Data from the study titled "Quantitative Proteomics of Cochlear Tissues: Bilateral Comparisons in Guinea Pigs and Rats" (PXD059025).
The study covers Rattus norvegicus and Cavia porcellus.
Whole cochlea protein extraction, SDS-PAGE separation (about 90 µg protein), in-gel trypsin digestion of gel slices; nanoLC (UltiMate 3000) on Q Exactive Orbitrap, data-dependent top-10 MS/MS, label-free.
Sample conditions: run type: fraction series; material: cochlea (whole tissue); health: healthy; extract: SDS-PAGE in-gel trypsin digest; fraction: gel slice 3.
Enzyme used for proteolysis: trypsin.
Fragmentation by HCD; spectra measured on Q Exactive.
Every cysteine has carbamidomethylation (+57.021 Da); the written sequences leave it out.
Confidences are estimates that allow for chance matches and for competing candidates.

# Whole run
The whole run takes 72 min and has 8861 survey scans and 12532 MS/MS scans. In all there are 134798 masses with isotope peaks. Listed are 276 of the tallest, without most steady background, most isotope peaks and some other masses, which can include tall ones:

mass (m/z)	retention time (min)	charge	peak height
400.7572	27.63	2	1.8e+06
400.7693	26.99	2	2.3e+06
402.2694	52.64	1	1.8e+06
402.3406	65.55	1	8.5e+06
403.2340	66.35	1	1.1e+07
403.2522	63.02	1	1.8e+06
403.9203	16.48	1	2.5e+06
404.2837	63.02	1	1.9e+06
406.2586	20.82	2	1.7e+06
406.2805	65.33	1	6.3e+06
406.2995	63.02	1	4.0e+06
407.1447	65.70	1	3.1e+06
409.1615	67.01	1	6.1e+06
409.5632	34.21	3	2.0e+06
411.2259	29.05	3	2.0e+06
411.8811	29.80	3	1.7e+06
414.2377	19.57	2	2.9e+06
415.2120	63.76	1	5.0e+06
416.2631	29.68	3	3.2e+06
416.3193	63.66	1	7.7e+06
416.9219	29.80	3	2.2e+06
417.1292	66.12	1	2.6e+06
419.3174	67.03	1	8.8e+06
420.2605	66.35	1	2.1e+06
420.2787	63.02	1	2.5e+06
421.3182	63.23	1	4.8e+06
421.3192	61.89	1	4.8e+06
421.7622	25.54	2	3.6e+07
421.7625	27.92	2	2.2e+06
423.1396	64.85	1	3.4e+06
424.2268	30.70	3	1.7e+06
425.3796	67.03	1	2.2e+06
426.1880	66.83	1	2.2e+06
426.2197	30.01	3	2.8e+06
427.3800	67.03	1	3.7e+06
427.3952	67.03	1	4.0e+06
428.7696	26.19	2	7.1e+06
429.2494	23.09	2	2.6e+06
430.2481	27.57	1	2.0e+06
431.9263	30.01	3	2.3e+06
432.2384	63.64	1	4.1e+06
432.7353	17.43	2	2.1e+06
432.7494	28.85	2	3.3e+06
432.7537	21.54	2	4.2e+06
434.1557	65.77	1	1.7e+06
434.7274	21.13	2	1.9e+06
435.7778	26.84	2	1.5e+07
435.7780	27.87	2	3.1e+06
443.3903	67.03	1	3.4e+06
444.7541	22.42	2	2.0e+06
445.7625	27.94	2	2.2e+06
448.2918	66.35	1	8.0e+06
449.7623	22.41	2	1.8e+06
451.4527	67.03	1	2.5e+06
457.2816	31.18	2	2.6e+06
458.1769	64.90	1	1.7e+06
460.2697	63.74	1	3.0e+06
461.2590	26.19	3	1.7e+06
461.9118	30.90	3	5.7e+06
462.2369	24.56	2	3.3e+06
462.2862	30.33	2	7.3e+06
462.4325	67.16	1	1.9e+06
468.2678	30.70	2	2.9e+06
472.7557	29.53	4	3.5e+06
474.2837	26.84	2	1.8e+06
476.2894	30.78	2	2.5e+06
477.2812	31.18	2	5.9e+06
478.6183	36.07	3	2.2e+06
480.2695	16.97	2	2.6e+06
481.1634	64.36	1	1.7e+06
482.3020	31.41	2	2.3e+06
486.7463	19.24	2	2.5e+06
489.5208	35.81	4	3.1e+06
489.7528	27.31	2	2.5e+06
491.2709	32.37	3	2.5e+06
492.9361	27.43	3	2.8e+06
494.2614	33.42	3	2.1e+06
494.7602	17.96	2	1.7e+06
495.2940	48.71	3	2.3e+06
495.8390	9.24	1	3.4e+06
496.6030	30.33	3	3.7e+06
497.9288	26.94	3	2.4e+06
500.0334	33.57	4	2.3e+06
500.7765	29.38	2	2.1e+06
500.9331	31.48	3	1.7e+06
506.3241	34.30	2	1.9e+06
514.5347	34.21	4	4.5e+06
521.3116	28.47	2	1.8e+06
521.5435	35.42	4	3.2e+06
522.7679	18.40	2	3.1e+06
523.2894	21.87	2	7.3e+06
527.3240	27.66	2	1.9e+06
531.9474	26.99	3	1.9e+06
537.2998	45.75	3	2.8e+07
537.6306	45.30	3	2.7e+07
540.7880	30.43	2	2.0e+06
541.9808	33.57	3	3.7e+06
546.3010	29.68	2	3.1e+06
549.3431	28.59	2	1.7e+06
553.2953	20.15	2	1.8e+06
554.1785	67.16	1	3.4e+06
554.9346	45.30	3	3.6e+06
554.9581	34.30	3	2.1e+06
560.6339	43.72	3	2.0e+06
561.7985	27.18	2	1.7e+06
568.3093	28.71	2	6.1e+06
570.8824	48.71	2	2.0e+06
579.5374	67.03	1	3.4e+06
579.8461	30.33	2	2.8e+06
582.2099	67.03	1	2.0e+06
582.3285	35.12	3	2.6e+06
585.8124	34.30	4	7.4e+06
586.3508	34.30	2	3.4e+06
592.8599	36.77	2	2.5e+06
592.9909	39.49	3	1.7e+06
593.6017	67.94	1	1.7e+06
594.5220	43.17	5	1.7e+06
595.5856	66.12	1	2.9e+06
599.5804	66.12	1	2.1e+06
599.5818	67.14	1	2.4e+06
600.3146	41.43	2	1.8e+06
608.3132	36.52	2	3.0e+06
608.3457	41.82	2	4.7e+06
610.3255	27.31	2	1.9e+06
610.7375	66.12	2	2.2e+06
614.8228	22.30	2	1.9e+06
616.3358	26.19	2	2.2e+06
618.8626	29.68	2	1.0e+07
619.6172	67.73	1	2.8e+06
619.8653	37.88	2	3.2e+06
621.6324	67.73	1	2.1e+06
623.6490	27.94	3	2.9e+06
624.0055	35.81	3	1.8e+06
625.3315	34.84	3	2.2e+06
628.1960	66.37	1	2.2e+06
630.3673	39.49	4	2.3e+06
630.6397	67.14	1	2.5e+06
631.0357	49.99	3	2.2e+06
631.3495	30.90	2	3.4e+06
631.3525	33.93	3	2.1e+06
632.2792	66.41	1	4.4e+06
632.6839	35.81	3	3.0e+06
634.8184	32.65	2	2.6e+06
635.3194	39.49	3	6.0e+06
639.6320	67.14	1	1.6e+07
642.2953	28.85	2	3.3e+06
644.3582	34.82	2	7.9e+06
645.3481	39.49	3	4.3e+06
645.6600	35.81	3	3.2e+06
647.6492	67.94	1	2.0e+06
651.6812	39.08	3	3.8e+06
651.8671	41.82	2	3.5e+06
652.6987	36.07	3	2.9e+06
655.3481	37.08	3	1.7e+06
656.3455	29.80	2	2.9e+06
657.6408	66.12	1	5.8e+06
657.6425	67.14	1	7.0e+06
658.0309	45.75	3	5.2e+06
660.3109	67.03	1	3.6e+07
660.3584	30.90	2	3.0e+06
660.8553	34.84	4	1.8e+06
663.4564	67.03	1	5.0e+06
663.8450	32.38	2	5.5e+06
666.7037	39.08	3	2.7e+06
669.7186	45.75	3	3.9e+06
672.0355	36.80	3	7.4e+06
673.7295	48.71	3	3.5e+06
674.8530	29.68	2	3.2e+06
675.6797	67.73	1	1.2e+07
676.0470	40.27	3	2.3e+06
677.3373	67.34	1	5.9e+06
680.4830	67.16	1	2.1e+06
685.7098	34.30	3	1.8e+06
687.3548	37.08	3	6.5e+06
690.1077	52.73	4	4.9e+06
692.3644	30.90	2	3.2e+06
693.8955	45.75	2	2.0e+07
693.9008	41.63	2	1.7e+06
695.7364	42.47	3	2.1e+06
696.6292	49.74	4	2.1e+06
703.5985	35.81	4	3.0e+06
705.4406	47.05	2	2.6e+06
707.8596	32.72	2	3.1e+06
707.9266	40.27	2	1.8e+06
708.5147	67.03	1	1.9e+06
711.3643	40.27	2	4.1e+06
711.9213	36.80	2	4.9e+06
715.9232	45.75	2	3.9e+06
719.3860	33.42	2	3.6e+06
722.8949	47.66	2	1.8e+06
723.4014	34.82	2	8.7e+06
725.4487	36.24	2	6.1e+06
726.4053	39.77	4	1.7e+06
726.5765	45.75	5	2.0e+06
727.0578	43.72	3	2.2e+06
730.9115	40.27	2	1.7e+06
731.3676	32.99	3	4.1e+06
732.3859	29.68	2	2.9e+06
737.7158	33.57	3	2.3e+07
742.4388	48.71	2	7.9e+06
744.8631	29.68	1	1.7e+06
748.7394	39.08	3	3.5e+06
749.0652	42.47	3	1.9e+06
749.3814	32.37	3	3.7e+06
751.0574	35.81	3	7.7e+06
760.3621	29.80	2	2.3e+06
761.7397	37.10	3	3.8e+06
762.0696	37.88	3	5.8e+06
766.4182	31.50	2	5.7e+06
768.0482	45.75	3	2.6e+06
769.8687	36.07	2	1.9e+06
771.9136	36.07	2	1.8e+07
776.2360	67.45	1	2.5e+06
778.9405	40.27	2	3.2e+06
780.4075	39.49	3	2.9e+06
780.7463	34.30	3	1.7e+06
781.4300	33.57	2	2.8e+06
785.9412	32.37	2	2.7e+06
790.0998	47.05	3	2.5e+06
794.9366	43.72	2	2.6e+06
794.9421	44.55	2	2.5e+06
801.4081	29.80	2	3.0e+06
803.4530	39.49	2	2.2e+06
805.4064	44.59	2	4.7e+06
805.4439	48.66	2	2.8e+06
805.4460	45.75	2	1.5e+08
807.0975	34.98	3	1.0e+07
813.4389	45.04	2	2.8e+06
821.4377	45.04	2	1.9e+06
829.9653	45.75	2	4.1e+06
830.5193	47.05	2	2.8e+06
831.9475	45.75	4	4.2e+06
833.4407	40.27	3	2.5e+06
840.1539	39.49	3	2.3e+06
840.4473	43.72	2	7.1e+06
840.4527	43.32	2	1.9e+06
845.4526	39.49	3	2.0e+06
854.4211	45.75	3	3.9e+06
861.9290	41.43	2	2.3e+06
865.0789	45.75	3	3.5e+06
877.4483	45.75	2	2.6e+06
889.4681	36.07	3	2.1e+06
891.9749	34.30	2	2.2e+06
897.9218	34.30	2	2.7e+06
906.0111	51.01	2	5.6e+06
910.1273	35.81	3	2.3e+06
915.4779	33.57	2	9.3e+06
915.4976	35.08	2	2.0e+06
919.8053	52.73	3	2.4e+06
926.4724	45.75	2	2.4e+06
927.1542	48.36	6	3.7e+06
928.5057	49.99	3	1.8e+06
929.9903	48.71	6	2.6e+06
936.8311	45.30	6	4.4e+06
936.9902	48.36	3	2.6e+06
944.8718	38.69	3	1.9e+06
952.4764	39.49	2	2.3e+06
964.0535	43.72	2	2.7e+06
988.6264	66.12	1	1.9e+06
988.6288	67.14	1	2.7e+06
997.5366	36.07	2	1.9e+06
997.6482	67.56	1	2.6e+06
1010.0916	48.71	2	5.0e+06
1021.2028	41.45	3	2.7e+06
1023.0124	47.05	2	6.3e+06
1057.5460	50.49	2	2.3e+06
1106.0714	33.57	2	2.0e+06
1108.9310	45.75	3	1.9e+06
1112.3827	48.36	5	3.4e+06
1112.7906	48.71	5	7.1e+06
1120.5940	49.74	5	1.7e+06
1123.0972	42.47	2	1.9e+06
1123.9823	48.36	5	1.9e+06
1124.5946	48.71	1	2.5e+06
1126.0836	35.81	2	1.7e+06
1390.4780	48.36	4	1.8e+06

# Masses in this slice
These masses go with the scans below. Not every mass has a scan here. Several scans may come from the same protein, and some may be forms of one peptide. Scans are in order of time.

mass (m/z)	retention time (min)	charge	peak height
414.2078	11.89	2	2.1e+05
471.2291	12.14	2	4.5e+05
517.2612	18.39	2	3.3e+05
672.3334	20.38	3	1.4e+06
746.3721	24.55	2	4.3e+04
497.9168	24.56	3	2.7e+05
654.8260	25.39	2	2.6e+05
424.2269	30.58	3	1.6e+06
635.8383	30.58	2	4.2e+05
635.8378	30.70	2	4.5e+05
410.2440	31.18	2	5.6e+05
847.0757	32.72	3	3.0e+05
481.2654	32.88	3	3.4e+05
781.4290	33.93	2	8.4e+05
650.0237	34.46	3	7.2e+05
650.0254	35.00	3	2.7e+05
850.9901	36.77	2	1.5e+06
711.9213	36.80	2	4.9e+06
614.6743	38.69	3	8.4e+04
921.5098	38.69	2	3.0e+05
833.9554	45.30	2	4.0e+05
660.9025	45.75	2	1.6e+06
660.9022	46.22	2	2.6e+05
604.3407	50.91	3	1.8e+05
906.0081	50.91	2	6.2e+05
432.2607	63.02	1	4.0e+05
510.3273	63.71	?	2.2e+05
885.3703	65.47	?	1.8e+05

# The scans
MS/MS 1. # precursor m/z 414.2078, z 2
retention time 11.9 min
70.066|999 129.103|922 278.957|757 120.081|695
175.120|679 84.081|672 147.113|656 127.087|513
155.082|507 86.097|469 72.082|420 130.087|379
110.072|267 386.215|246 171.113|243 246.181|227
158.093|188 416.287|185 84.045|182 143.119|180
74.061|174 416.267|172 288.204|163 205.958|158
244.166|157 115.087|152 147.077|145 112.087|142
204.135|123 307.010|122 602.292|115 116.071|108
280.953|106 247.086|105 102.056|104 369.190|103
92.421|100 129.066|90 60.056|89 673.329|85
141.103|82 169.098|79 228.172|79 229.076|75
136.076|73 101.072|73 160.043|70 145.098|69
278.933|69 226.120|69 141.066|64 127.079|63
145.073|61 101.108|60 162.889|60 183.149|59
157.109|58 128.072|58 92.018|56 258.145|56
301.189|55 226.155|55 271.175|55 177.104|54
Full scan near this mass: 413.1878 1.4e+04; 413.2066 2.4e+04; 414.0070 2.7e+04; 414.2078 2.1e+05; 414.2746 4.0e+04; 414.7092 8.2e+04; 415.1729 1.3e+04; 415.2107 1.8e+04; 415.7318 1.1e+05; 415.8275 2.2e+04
Best candidate: GPASEPNR - strong
Protein: CEA cell adhesion molecule 16, tectorial membrane component (CEACAM16, H0W5K3)
Ion assignments: y1+ at 175.120 | y3+ at 386.215 | y5+ at 602.292 | y6+ at 673.329 | b2+ at 155.082 | b3+ at 226.120 | y1-H2O+ at 157.109 | y1-NH3+ at 158.093 | y3-NH3+ at 369.190 | a2+ at 127.087 | imm(P) at 70.066 | imm(E-H2O) at 84.045 | imm(E) at 102.056 | imm(R-NH3) at 112.087

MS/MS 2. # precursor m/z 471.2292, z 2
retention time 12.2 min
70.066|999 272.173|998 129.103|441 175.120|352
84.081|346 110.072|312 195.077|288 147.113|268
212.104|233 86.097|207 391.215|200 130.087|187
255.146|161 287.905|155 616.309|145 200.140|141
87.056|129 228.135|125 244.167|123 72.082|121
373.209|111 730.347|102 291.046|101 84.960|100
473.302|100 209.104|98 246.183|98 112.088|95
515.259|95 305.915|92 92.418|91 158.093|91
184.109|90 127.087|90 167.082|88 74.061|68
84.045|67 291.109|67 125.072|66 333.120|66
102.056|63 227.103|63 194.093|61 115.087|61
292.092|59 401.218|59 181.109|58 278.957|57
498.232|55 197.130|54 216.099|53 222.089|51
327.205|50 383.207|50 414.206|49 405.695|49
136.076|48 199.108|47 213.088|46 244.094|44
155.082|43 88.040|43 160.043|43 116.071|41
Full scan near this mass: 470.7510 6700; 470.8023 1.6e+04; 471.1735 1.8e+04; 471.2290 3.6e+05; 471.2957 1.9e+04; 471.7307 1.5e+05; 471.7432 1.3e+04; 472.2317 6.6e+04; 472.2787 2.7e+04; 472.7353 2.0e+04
Best candidate: NPNTNEPR - very strong
Protein: Sodium/potassium-transporting ATPase subunit alpha (ATP1A1, A0A286XK64)
Ion assignments: y1+ at 175.120 | y2+ at 272.173 | y3+ at 401.218 | y4+ at 515.259 | y5+ at 616.309 | y6+ at 730.347 | y7++ at 414.206 | b2+ at 212.104 | y1-NH3+ at 158.093 | y2-NH3+ at 255.146 | y3-H2O+ at 383.207 | y4-NH3+ at 498.232 | y7-NH3++ at 405.695 | b2-H2O+ at 194.093 | b2-NH3+ at 195.077 | a1+ at 87.056 | a2+ at 184.109 | internal EP-CO at 199.108 | internal NT at 216.099 | internal EP at 227.103 | internal NE at 244.094 | imm(P) at 70.066 | imm(T) at 74.061 | imm(E-H2O) at 84.045 | imm(E) at 102.056 | imm(R-NH3) at 112.088

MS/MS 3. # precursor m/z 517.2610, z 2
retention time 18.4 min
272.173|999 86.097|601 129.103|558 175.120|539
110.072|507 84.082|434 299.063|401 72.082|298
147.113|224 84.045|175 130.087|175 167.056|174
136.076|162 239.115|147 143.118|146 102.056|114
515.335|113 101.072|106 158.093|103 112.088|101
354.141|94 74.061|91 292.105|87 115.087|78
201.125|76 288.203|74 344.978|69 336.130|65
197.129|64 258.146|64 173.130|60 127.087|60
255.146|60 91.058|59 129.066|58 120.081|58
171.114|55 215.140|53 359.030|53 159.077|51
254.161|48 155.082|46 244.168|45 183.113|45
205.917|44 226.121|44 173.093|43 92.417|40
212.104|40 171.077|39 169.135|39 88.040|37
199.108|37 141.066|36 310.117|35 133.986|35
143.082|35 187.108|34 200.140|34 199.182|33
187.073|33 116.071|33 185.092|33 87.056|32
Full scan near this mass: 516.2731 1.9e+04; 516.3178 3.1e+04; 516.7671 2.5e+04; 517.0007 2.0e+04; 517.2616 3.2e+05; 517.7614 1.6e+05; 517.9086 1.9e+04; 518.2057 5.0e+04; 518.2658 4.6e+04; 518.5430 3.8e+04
Best candidate: unknown

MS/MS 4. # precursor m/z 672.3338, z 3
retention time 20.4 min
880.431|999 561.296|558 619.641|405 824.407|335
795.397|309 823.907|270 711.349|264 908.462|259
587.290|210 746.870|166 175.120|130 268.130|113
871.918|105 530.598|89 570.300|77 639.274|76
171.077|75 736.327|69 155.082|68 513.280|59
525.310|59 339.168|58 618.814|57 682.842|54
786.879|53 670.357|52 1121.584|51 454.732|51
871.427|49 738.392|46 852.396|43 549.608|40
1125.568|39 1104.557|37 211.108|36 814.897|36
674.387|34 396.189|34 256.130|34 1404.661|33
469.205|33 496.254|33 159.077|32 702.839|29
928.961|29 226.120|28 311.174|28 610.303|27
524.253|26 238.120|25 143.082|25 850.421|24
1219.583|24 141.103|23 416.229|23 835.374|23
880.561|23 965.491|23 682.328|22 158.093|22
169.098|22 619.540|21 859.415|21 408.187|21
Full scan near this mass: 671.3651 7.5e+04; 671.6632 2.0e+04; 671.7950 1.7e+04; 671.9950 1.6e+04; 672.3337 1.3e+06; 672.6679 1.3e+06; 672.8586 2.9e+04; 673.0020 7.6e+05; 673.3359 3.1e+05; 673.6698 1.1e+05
Best candidate: none found

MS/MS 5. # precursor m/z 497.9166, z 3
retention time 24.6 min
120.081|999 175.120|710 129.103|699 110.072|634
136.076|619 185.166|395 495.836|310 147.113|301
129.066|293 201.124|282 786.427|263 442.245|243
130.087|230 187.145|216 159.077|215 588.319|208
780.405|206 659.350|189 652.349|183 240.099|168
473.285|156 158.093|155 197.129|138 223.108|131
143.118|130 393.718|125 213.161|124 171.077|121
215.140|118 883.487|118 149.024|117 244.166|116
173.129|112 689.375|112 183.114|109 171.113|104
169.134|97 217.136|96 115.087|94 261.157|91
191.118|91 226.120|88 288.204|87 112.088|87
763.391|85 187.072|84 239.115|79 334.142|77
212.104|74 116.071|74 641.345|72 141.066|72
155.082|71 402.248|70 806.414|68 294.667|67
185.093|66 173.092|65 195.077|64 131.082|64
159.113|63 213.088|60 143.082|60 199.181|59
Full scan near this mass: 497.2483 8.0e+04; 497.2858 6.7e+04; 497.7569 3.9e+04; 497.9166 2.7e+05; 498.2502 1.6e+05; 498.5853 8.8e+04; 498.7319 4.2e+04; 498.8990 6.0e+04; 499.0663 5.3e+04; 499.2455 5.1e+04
Best candidate: EQTSYPPTHYIR - very strong
Protein: Solute carrier family 4 member 11 (SLC4A11, H0UVV3)
Ion assignments: y1+ at 175.120 | y2+ at 288.204 | y4++ at 294.667 | y5+ at 689.375 | y6+ at 786.427 | y6++ at 393.718 | y7+ at 883.487 | y7++ at 442.245 | y1-NH3+ at 158.093 | b2-H2O+ at 240.099 | imm(H) at 110.072 | imm(R-NH3) at 112.088 | imm(Y) at 136.076

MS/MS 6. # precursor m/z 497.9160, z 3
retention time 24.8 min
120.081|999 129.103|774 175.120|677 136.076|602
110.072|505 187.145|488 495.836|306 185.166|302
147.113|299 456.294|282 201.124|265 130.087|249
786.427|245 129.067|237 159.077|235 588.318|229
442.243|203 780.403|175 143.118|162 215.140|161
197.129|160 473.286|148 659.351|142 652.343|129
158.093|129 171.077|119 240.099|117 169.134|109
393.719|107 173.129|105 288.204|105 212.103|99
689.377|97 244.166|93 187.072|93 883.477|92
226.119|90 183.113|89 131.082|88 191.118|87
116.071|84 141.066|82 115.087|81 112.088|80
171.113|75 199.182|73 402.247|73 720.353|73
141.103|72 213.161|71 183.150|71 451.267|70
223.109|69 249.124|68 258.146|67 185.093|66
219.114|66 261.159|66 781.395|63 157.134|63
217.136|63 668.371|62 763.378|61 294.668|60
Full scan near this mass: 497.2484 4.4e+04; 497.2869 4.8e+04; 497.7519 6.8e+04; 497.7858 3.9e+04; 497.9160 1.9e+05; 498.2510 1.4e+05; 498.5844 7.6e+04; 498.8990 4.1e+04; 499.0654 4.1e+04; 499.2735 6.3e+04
Same precursor as scan 5 and at about the same time. Shared peaks include that scan's y1+, y2+, y4++, y5+, y6+, y6++, y7+ and y7++.
Best candidate: EQTSYPPTHYIR - very strong
Protein: Solute carrier family 4 member 11 (SLC4A11, H0UVV3)
Ion assignments: y1+ at 175.120 | y2+ at 288.204 | y3+ at 451.267 | y4+ at 588.318 | y4++ at 294.668 | y5+ at 689.377 | y6+ at 786.427 | y6++ at 393.719 | y7+ at 883.477 | y7++ at 442.243 | y1-NH3+ at 158.093 | b2-H2O+ at 240.099 | imm(H) at 110.072 | imm(R-NH3) at 112.088 | imm(Y) at 136.076

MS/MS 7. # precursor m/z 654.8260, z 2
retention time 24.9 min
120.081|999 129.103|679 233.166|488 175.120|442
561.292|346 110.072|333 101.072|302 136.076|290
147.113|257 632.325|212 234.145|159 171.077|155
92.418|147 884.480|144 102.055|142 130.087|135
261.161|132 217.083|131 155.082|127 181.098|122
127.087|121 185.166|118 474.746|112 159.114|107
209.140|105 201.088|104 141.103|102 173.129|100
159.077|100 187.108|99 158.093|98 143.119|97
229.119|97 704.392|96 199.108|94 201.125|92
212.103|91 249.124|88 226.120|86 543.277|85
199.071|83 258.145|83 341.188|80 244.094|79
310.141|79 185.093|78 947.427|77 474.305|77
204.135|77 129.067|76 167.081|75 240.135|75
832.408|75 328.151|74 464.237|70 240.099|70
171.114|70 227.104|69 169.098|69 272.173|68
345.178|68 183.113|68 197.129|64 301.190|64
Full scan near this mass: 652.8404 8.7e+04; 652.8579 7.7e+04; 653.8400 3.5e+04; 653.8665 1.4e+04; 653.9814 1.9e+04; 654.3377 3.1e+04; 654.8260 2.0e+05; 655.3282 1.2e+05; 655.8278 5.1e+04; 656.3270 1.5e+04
Best candidate: LFTDAEAPTESK - very strong
Protein: Solute carrier family 4 member 11 (SLC4A11, H0UVV3)
Ion assignments: y1+ at 147.113 | y2+ at 234.145 | y4+ at 464.237 | y5+ at 561.292 | y6+ at 632.325 | y8+ at 832.408 | y9+ at 947.427 | b2+ at 261.161 | y1-H2O+ at 129.103 | y1-NH3+ at 130.087 | y3-H2O+ at 345.178 | y5-H2O+ at 543.277 | a2+ at 233.166 | internal PTE-H2O at 310.141 | internal PTE at 328.151 | imm(E) at 102.055 | imm(F) at 120.081

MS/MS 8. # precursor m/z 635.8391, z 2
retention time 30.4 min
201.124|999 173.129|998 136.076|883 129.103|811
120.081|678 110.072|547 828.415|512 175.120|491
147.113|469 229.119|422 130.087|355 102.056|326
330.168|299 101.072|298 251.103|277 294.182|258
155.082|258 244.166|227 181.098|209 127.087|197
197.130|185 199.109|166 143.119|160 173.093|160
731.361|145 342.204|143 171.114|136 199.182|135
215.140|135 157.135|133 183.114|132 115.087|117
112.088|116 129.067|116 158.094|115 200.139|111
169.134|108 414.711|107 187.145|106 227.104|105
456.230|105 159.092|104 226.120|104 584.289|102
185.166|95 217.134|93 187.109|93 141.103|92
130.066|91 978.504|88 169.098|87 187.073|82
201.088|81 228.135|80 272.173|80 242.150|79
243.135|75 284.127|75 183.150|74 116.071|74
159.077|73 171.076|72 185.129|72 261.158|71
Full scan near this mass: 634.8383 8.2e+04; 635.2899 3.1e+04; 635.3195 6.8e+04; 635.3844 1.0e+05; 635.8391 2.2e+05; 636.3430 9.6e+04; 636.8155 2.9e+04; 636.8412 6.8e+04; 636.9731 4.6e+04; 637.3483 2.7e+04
Best candidate: SLELPFQGSHR - very strong
Protein: Myelin associated glycoprotein (MAG, H0VKS3)
Ion assignments: y1+ at 175.120 | y4+ at 456.230 | y5+ at 584.289 | y6+ at 731.361 | y7+ at 828.415 | y7++ at 414.711 | b2+ at 201.124 | b3+ at 330.168 | y1-NH3+ at 158.094 | b2-H2O+ at 183.114 | a2+ at 173.129 | imm(Q) at 101.072 | imm(E) at 102.056 | imm(H) at 110.072 | imm(R-NH3) at 112.088 | imm(F) at 120.081

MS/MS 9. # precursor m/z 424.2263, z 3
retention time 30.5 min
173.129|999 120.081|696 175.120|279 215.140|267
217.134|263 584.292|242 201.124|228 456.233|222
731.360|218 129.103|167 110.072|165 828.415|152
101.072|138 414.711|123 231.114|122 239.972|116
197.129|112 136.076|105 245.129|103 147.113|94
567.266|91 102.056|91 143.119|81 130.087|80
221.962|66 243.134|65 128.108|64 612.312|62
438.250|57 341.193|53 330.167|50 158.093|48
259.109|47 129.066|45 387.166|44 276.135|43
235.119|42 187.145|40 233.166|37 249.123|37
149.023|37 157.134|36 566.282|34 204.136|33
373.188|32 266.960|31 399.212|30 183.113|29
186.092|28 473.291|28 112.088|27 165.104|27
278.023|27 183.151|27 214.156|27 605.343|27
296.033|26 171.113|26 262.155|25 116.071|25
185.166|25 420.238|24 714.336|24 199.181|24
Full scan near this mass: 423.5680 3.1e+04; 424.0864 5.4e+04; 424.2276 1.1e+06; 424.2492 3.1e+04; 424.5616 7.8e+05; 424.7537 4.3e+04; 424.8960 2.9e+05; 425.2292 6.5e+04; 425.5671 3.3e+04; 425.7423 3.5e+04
Same neutral mass as scan 8, in a different charge state and at about the same time. Shared peaks include that scan's b2+, b3+, y1+, y4+, y5+, y6+, y7+ and y7++.
Best candidate: SLELPFQGSHR - very strong
Protein: Myelin associated glycoprotein (MAG, H0VKS3)
Ion assignments: y1+ at 175.120 | y3+ at 399.212 | y4+ at 456.233 | y5+ at 584.292 | y6+ at 731.360 | y7+ at 828.415 | y7++ at 414.711 | b2+ at 201.124 | b3+ at 330.167 | y1-NH3+ at 158.093 | y5-H2O+ at 566.282 | y5-NH3+ at 567.266 | y6-NH3+ at 714.336 | b2-H2O+ at 183.113 | a2+ at 173.129 | internal LE-CO at 215.140 | internal PF-CO at 217.134 | internal LE at 243.134 | internal PF at 245.129 | internal FQ at 276.135 | internal PFQ at 373.188 | imm(Q) at 101.072 | imm(E) at 102.056 | imm(H) at 110.072 | imm(R-NH3) at 112.088 | imm(F) at 120.081

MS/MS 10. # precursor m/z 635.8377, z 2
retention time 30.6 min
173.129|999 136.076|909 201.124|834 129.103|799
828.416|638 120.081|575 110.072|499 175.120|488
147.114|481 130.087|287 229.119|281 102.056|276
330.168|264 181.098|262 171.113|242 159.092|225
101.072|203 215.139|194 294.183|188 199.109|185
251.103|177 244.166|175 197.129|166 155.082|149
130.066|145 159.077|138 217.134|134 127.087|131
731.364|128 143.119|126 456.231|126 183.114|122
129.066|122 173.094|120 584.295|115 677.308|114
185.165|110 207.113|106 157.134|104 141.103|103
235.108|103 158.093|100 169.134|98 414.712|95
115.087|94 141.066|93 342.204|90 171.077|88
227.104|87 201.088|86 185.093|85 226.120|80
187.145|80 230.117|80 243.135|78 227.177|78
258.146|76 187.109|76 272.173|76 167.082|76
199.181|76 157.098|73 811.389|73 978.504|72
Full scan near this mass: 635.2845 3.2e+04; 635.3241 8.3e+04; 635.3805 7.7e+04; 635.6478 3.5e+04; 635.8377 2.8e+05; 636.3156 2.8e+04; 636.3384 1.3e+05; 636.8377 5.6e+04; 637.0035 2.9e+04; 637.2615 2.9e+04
Same precursor as scan 8 and at about the same time. Shared peaks include scan 8's b2+, b3+, y1+, y4+, y5+, y6+, y7+ and y7++.
Best candidate: SLELPFQGSHR - very strong
Protein: Myelin associated glycoprotein (MAG, H0VKS3)
Ion assignments: y1+ at 175.120 | y4+ at 456.231 | y5+ at 584.295 | y6+ at 731.364 | y7+ at 828.416 | y7++ at 414.712 | b2+ at 201.124 | b3+ at 330.168 | y1-NH3+ at 158.093 | y7-NH3+ at 811.389 | b2-H2O+ at 183.114 | a2+ at 173.129 | imm(Q) at 101.072 | imm(E) at 102.056 | imm(H) at 110.072 | imm(F) at 120.081

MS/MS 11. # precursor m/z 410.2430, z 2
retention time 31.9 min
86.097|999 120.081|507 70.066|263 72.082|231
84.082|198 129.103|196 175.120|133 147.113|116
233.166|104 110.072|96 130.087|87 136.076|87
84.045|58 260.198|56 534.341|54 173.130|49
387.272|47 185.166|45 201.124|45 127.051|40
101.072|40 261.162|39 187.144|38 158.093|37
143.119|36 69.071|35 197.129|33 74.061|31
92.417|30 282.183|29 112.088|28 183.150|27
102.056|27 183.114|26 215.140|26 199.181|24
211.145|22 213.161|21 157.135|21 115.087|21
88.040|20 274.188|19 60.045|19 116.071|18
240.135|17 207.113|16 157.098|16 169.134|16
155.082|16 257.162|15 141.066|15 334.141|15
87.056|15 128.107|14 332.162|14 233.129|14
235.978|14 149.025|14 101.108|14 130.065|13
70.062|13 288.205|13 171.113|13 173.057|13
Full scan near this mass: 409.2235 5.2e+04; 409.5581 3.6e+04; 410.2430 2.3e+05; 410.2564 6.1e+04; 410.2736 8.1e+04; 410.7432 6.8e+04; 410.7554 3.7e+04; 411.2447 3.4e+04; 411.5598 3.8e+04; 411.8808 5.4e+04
Best candidate: GDIFLVR - moderate
Protein: Transitional endoplasmic reticulum ATPase (Vcp, P46462, Rattus norvegicus), if the peptide is right
Ion assignments: y1+ at 175.120 | y2+ at 274.188 | y3+ at 387.272 | y4+ at 534.341 | b2+ at 173.057 | y1-NH3+ at 158.093 | y2-NH3+ at 257.162 | internal LV-CO at 185.166 | internal LV at 213.161 | internal IF-CO at 233.166 | internal IF at 261.162 | imm(V) at 72.082 | imm(L/I) at 86.097 | imm(D) at 88.040 | imm(R-NH3) at 112.088 | imm(F) at 120.081

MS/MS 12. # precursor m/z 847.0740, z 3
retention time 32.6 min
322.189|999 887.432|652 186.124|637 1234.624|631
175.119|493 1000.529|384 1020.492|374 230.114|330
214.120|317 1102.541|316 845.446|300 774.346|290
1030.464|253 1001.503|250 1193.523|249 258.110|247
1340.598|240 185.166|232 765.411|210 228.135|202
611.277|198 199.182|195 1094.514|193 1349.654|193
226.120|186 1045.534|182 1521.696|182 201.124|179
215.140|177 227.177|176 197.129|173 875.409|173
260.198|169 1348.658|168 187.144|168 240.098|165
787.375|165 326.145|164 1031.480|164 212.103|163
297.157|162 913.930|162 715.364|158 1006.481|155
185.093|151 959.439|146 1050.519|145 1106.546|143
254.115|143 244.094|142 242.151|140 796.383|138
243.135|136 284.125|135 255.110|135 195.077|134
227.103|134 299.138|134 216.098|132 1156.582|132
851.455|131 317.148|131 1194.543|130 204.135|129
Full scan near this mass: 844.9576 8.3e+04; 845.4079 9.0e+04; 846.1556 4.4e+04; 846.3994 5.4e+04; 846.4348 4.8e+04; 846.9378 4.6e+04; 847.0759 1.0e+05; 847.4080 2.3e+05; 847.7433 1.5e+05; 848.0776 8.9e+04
Best candidate: NVTQSPSFSAGDNPHILYSSDFR - strong
Protein: Myelin associated glycoprotein (MAG, H0VKS3)
Ion assignments: y1+ at 175.119 | y2+ at 322.189 | y5+ at 611.277 | y6+ at 774.346 | y7+ at 887.432 | y10+ at 1234.624 | y11+ at 1348.658 | y14++ at 796.383 | b2+ at 214.120 | y4-NH3++ at 254.115 | y14-H2O++ at 787.375 | b3-H2O+ at 297.157 | b15-H2O+ at 1521.696 | a2+ at 186.124 | internal SAG at 216.098 | internal AGD at 244.094 | internal TQS-H2O at 299.138 | internal TQS at 317.148 | y11+ iso1 at 1349.654

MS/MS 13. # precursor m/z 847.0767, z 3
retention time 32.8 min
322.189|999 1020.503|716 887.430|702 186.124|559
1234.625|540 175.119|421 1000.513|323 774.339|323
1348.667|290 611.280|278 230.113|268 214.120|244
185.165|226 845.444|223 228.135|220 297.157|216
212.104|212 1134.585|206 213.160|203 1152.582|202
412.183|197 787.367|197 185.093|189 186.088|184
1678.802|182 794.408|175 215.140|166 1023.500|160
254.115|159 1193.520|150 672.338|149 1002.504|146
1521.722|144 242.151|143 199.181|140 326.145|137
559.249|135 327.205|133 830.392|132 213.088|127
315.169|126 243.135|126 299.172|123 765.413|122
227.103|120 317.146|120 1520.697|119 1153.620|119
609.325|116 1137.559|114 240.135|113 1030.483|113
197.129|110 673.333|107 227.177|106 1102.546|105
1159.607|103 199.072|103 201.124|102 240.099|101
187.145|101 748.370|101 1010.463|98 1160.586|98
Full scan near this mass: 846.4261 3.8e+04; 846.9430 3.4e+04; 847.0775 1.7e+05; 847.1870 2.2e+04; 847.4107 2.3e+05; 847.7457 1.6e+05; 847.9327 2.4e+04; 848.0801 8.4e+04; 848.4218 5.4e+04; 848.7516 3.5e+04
The same precursor as scan 12 and at about the same time. Shared peaks include that scan's b2+, y1+, y2+, y5+, y6+, y7+, y10+ and y11+.
Best candidate: NVTQSPSFSAGDNPHILYSSDFR - very strong
Protein: Myelin associated glycoprotein (MAG, H0VKS3)
Ion assignments: y1+ at 175.119 | y2+ at 322.189 | y5+ at 611.280 | y6+ at 774.339 | y7+ at 887.430 | y8+ at 1000.513 | y10+ at 1234.625 | y11+ at 1348.667 | y15+ at 1678.802 | b2+ at 214.120 | b3+ at 315.169 | y4-NH3++ at 254.115 | y14-H2O++ at 787.367 | b3-H2O+ at 297.157 | a2+ at 186.124 | internal SP at 185.093 | internal IL-CO at 199.181 | internal VT at 201.124 | internal NP at 212.104 | internal IL at 227.177 | internal TQ at 230.113 | internal TQS at 317.146

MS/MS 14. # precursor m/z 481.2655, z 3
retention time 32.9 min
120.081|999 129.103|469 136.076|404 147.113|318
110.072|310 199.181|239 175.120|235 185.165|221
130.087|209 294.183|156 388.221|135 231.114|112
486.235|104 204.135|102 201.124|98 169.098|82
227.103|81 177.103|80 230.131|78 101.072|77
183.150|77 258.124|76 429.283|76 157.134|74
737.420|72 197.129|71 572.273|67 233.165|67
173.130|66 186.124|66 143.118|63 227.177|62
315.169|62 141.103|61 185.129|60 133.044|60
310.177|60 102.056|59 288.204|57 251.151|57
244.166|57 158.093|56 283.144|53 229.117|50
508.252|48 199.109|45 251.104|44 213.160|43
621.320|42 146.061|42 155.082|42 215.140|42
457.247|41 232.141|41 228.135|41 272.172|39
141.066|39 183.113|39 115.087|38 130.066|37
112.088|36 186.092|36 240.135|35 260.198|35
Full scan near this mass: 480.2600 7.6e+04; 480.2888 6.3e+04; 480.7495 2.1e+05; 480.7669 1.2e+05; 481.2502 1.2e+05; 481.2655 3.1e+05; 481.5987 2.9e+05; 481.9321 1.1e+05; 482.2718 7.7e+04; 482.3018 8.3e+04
Best candidate: VLGFCHLNLPSGK - strong
Protein: a variant or close relative of Sodium/potassium-transporting ATPase subunit alpha (ATP1A1, A0A286XK64)
Ion assignments: y1+ at 147.113 | y2+ at 204.135 | y4+ at 388.221 | b2+ at 213.160 | y1-H2O+ at 129.103 | y1-NH3+ at 130.087 | y2-H2O+ at 186.124 | a2+ at 185.165 | imm(H) at 110.072 | imm(F) at 120.081 | imm(C(cam)) at 133.044

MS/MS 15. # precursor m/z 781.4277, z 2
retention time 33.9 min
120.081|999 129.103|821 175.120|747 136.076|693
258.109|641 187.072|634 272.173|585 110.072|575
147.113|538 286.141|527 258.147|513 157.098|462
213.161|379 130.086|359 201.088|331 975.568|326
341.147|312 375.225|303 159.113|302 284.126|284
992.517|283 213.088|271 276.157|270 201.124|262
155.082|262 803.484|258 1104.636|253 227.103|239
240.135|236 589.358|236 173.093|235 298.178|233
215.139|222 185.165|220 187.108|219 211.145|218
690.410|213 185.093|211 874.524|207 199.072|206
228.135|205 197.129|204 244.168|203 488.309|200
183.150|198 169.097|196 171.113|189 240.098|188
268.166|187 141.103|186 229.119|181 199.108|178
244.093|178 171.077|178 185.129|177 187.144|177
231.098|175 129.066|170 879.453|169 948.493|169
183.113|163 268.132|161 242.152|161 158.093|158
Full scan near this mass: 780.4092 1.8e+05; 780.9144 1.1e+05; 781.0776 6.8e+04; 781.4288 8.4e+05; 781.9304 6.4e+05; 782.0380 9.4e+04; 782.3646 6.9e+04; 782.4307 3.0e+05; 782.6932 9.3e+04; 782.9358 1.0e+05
Best candidate: VGEATETALTTLVEK - very strong
Protein: Sarcoplasmic/endoplasmic reticulum calcium ATPase 1 (Atp2a1, Q64578, Rattus norvegicus)
Ion assignments: y1+ at 147.113 | y2+ at 276.157 | y3+ at 375.225 | y4+ at 488.309 | y5+ at 589.358 | y6+ at 690.410 | y7+ at 803.484 | y8+ at 874.524 | y9+ at 975.568 | b2+ at 157.098 | b3+ at 286.141 | y1-NH3+ at 130.086 | b3-H2O+ at 268.132 | a2+ at 129.103 | a3+ at 258.147 | internal GEA-H2O at 240.098 | internal GEA at 258.109

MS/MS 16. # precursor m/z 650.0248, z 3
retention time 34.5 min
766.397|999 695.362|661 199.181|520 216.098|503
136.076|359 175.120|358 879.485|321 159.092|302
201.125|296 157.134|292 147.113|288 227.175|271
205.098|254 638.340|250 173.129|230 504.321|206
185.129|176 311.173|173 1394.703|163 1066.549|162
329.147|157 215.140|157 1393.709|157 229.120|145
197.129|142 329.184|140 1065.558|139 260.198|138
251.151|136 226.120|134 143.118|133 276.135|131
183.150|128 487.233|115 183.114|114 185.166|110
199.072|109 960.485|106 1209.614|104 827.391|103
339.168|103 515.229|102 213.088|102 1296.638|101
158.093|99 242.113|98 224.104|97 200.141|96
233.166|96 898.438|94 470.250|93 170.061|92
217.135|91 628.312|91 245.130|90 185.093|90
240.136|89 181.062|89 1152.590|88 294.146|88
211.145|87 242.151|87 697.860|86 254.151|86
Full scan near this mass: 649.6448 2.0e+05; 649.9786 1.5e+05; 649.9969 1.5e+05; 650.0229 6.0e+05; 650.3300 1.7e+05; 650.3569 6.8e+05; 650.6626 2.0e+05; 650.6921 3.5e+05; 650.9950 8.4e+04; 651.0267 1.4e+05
Best candidate: LLSQLPSGSWIAGPAHTGR - very strong
Protein: CEA cell adhesion molecule 16, tectorial membrane component (CEACAM16, H0W5K3)
Ion assignments: y1+ at 175.120 | y4+ at 470.250 | y6+ at 638.340 | y7+ at 695.362 | y8+ at 766.397 | y9+ at 879.485 | y10+ at 1065.558 | y11+ at 1152.590 | y12+ at 1209.614 | y13+ at 1296.638 | y14+ at 1393.709 | b2+ at 227.175 | y1-NH3+ at 158.093 | a2+ at 199.181 | internal PSG-H2O at 224.104 | internal AGP at 226.120 | internal PSG at 242.113 | internal IAG at 242.151 | internal LSQ-H2O at 311.173 | internal PSGS at 329.147 | internal LSQ at 329.184 | internal PSGSW at 515.229 | internal PSGSWI at 628.312 | imm(W) at 159.092 | y14+ iso1 at 1394.703

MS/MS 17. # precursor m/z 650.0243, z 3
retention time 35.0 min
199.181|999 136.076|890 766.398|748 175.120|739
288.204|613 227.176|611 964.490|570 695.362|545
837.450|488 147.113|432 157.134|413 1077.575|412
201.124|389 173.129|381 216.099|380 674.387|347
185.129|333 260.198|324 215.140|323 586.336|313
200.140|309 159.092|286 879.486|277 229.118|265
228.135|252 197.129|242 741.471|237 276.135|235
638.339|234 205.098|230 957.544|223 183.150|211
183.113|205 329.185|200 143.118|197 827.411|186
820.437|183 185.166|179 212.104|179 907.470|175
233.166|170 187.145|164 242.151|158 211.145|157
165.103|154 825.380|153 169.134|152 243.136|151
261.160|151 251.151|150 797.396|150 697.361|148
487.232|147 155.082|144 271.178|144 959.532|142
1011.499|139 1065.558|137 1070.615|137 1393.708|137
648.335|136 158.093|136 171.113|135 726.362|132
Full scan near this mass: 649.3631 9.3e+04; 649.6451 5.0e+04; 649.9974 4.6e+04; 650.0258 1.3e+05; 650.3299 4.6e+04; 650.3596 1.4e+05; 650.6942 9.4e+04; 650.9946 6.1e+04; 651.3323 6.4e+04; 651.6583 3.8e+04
The same precursor as scan 16. Shared peaks include scan 16's b2+, y1+, y6+, y7+, y8+, y9+, y10+ and y14+.
Best candidate: LLSQLPSGSWIAGPAHTGR - strong
Protein: CEA cell adhesion molecule 16, tectorial membrane component (CEACAM16, H0W5K3)
Ion assignments: y1+ at 175.120 | y6+ at 638.339 | y7+ at 695.362 | y8+ at 766.398 | y9+ at 879.486 | y10+ at 1065.558 | y14+ at 1393.708 | y14++ at 697.361 | b2+ at 227.176 | y1-NH3+ at 158.093 | a2+ at 199.181 | internal IAG at 242.151 | internal LSQ at 329.185 | imm(W) at 159.092

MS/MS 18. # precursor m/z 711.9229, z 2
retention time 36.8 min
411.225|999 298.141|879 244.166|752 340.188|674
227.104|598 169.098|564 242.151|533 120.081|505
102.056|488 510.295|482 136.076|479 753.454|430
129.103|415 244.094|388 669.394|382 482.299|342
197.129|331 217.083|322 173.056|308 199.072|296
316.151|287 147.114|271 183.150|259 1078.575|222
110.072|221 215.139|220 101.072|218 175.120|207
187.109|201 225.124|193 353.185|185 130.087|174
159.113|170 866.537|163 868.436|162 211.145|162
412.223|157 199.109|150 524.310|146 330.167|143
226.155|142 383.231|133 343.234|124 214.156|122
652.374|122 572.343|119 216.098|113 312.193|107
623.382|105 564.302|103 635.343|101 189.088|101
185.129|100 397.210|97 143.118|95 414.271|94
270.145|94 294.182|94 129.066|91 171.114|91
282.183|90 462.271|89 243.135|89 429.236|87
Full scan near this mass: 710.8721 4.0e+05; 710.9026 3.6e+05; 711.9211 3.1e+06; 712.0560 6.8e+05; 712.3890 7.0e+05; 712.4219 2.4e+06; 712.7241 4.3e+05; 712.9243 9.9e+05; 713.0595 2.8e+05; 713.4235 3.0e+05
Best candidate: unknown

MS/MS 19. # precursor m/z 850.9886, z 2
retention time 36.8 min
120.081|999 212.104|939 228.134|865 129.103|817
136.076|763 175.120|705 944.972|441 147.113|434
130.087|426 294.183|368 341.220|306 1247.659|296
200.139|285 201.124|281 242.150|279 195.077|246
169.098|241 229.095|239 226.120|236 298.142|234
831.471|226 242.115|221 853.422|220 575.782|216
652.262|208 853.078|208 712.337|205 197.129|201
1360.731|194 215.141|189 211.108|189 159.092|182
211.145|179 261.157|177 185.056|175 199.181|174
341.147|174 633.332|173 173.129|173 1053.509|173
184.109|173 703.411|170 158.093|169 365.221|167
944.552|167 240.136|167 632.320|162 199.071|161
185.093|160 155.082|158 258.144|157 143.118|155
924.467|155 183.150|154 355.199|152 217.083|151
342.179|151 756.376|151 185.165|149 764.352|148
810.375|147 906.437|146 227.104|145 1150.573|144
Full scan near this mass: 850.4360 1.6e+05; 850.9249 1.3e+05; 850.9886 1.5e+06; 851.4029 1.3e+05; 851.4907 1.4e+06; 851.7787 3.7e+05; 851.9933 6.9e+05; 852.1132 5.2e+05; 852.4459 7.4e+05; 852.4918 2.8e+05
Best candidate: VQLLSDTIQGVTATVR - strong
Protein: Solute carrier family 4 member 11 (SLC4A11, H0UVV3)
Ion assignments: y1+ at 175.120 | y7+ at 703.411 | y8+ at 831.471 | y9+ at 944.552 | y12+ at 1247.659 | y13+ at 1360.731 | b2+ at 228.134 | b3+ at 341.220 | y1-NH3+ at 158.093 | b2-NH3+ at 211.108 | a2+ at 200.139 | internal GVT-H2O at 240.136 | internal GVT at 258.144

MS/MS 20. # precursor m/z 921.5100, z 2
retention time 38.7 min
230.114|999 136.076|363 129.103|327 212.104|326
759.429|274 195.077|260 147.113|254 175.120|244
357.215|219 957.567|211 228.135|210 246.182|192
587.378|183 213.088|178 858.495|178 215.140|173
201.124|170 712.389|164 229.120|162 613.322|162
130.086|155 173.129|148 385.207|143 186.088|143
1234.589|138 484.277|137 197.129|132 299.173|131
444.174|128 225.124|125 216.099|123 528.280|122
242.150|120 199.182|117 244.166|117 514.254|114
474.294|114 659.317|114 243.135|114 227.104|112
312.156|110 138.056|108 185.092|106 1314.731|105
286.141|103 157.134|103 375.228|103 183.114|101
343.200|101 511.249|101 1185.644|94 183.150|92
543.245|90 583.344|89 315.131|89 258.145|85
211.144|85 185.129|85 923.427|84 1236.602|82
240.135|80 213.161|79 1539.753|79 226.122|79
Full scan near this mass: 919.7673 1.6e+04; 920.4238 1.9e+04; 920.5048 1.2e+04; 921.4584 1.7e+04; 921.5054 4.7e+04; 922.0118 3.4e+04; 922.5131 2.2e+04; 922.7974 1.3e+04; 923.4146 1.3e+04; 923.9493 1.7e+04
Best candidate: TQINAEEVVVGDLVEVK - very strong
Protein: a variant or close relative of Sodium/potassium-transporting ATPase subunit alpha (ATP1A1, A0A286XK64)
Ion assignments: y1+ at 147.113 | y2+ at 246.182 | y3+ at 375.228 | y4+ at 474.294 | y5+ at 587.378 | y7+ at 759.429 | y8+ at 858.495 | y9+ at 957.567 | y12+ at 1314.731 | b2+ at 230.114 | b3+ at 343.200 | b5+ at 528.280 | y1-H2O+ at 129.103 | y1-NH3+ at 130.086 | y3-H2O+ at 357.215 | b2-H2O+ at 212.104 | b2-NH3+ at 213.088 | b5-NH3+ at 511.249 | internal GDL at 286.141 | internal INA at 299.173 | internal NAE at 315.131 | internal VGDL at 385.207 | internal NAEE at 444.174

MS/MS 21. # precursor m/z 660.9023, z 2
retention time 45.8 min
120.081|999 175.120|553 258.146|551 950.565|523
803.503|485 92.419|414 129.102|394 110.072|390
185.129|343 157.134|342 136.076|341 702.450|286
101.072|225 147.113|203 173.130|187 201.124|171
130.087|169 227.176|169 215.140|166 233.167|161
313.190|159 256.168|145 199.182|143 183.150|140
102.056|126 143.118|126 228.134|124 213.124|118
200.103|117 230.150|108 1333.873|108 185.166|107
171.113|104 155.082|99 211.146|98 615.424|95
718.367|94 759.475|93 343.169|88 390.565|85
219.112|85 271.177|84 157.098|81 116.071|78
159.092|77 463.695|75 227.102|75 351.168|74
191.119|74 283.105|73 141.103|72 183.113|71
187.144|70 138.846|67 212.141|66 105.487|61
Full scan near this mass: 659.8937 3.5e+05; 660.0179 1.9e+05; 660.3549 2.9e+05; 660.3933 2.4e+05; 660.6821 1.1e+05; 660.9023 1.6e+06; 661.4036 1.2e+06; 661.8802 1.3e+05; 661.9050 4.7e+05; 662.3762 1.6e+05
Best candidate: SGLLFTSILTLR - very strong
Protein: Myelin associated glycoprotein (MAG, H0VKS3)
Ion assignments: y1+ at 175.120 | y5+ at 615.424 | y6+ at 702.450 | y7+ at 803.503 | y8+ at 950.565 | b3+ at 258.146 | y2-NH3+ at 271.177 | a3+ at 230.150 | imm(F) at 120.081

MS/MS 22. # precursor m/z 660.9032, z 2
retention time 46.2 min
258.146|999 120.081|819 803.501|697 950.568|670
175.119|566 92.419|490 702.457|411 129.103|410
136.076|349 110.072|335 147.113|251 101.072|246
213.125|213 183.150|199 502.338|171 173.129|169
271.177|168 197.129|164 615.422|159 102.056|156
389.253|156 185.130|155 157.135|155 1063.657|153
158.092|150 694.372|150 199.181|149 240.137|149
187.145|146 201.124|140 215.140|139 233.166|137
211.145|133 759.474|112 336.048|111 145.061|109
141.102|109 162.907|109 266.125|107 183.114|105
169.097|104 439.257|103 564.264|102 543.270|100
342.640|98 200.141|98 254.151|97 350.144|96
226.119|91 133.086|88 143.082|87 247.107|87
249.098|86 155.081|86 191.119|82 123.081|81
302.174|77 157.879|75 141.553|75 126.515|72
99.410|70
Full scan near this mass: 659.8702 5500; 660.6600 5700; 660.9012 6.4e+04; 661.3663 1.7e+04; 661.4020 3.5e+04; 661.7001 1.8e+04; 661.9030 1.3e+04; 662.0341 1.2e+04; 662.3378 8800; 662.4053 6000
The same precursor as scan 21 and at about the same time. The peaks in common include scan 21's b3+, y1+, y5+, y6+, y7+ and y8+.
Best candidate: SGLLFTSILTLR - very strong
Protein: Myelin associated glycoprotein (MAG, H0VKS3)
Ion assignments: y1+ at 175.119 | y3+ at 389.253 | y4+ at 502.338 | y5+ at 615.422 | y6+ at 702.457 | y7+ at 803.501 | y8+ at 950.568 | y9+ at 1063.657 | b2+ at 145.061 | b3+ at 258.146 | y1-NH3+ at 158.092 | y2-NH3+ at 271.177 | b3-H2O+ at 240.137 | internal SI-CO at 173.129 | internal SI-H2O at 183.114 | internal LT-CO at 187.145 | internal LT-H2O at 197.129 | internal SI at 201.124 | internal LT at 215.140 | internal TSI at 302.174 | imm(F) at 120.081

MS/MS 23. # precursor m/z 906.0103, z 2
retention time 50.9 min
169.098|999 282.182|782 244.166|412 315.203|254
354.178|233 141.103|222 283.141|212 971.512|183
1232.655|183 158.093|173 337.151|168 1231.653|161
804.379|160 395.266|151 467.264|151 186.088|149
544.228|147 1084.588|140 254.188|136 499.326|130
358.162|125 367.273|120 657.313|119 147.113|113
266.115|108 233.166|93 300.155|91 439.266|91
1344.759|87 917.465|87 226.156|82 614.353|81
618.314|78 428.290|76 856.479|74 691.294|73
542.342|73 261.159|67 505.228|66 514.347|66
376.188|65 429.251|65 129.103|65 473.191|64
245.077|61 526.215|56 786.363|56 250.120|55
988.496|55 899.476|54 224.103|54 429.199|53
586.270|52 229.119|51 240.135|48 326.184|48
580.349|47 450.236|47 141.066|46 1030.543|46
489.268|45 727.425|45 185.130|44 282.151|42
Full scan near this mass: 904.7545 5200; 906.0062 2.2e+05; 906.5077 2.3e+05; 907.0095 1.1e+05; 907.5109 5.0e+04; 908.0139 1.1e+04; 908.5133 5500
Best candidate: NAPAIIFIDELDAIAPK - very strong
Protein: Transitional endoplasmic reticulum ATPase (Vcp, P46462, Rattus norvegicus)
Ion assignments: y1+ at 147.113 | y2+ at 244.166 | y3+ at 315.203 | y4+ at 428.290 | y5+ at 499.326 | y6+ at 614.353 | y8+ at 856.479 | y9+ at 971.512 | y11+ at 1231.653 | y12+ at 1344.759 | b2+ at 186.088 | b3+ at 283.141 | b4+ at 354.178 | b5+ at 467.264 | b6+ at 580.349 | b7+ at 727.425 | y1-H2O+ at 129.103 | y2-H2O+ at 226.156 | b3-NH3+ at 266.115 | b4-NH3+ at 337.151 | b5-NH3+ at 450.236 | a2+ at 158.093 | a4+ at 326.184 | a5+ at 439.266 | internal APA at 240.135 | internal PAI at 282.182 | internal LDA at 300.155 | internal IDE at 358.162 | internal FID at 376.188 | internal PAII at 395.266 | internal ELDA at 429.199 | internal DELD at 473.191 | internal FIDE at 505.228 | y11+ iso1 at 1232.655

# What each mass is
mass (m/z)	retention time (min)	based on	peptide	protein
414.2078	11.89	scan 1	GPASEPNR	CEACAM16
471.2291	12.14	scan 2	NPNTNEPR	ATP1A1
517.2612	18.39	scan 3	unassigned	-
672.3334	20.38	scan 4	unassigned	-
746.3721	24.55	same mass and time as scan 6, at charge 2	EQTSYPPTHYIR	SLC4A11
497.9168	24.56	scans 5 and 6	EQTSYPPTHYIR	SLC4A11
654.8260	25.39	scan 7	LFTDAEAPTESK	SLC4A11
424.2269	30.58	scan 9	SLELPFQGSHR	MAG
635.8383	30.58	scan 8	SLELPFQGSHR	MAG
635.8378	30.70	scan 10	SLELPFQGSHR	MAG
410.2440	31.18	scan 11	GDIFLVR (uncertain)	Vcp, if the peptide is right
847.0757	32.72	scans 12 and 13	NVTQSPSFSAGDNPHILYSSDFR	MAG
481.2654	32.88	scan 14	VLGFCHLNLPSGK	a variant or close relative of ATP1A1
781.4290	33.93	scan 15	VGEATETALTTLVEK	Atp2a1
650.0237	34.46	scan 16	LLSQLPSGSWIAGPAHTGR	CEACAM16
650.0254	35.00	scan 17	LLSQLPSGSWIAGPAHTGR	CEACAM16
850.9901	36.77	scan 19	VQLLSDTIQGVTATVR	SLC4A11
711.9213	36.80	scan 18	unassigned	-
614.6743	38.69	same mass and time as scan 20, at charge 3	TQINAEEVVVGDLVEVK	a variant or close relative of ATP1A1
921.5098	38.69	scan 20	TQINAEEVVVGDLVEVK	a variant or close relative of ATP1A1
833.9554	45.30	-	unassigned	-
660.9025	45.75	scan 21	SGLLFTSILTLR	MAG
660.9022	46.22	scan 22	SGLLFTSILTLR	MAG
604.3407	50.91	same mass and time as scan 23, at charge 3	NAPAIIFIDELDAIAPK	Vcp
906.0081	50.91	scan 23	NAPAIIFIDELDAIAPK	Vcp
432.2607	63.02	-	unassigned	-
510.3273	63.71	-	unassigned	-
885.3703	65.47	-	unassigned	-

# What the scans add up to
- Scans 1, 16 and 17: 2 peptides of CEA cell adhesion molecule 16, tectorial membrane component (CEACAM16, H0W5K3). These scans cover residues 355-381 of its 424 residues.
- Scans 2, 14 and 20: 3 peptides of Sodium/potassium-transporting ATPase subunit alpha (ATP1A1, A0A286XK64) or of its close relatives.
- Scans 5, 6, 7 and 19: 3 peptides of Solute carrier family 4 member 11 (SLC4A11, H0UVV3). These scans cover residues 173-200 and 801-812 of its 881 residues.
- Scans 8, 9, 10, 12, 13, 21 and 22: 3 peptides of Myelin associated glycoprotein (MAG, H0VKS3). These scans cover residues 432-443, 464-474 and 507-529 of its 592 residues.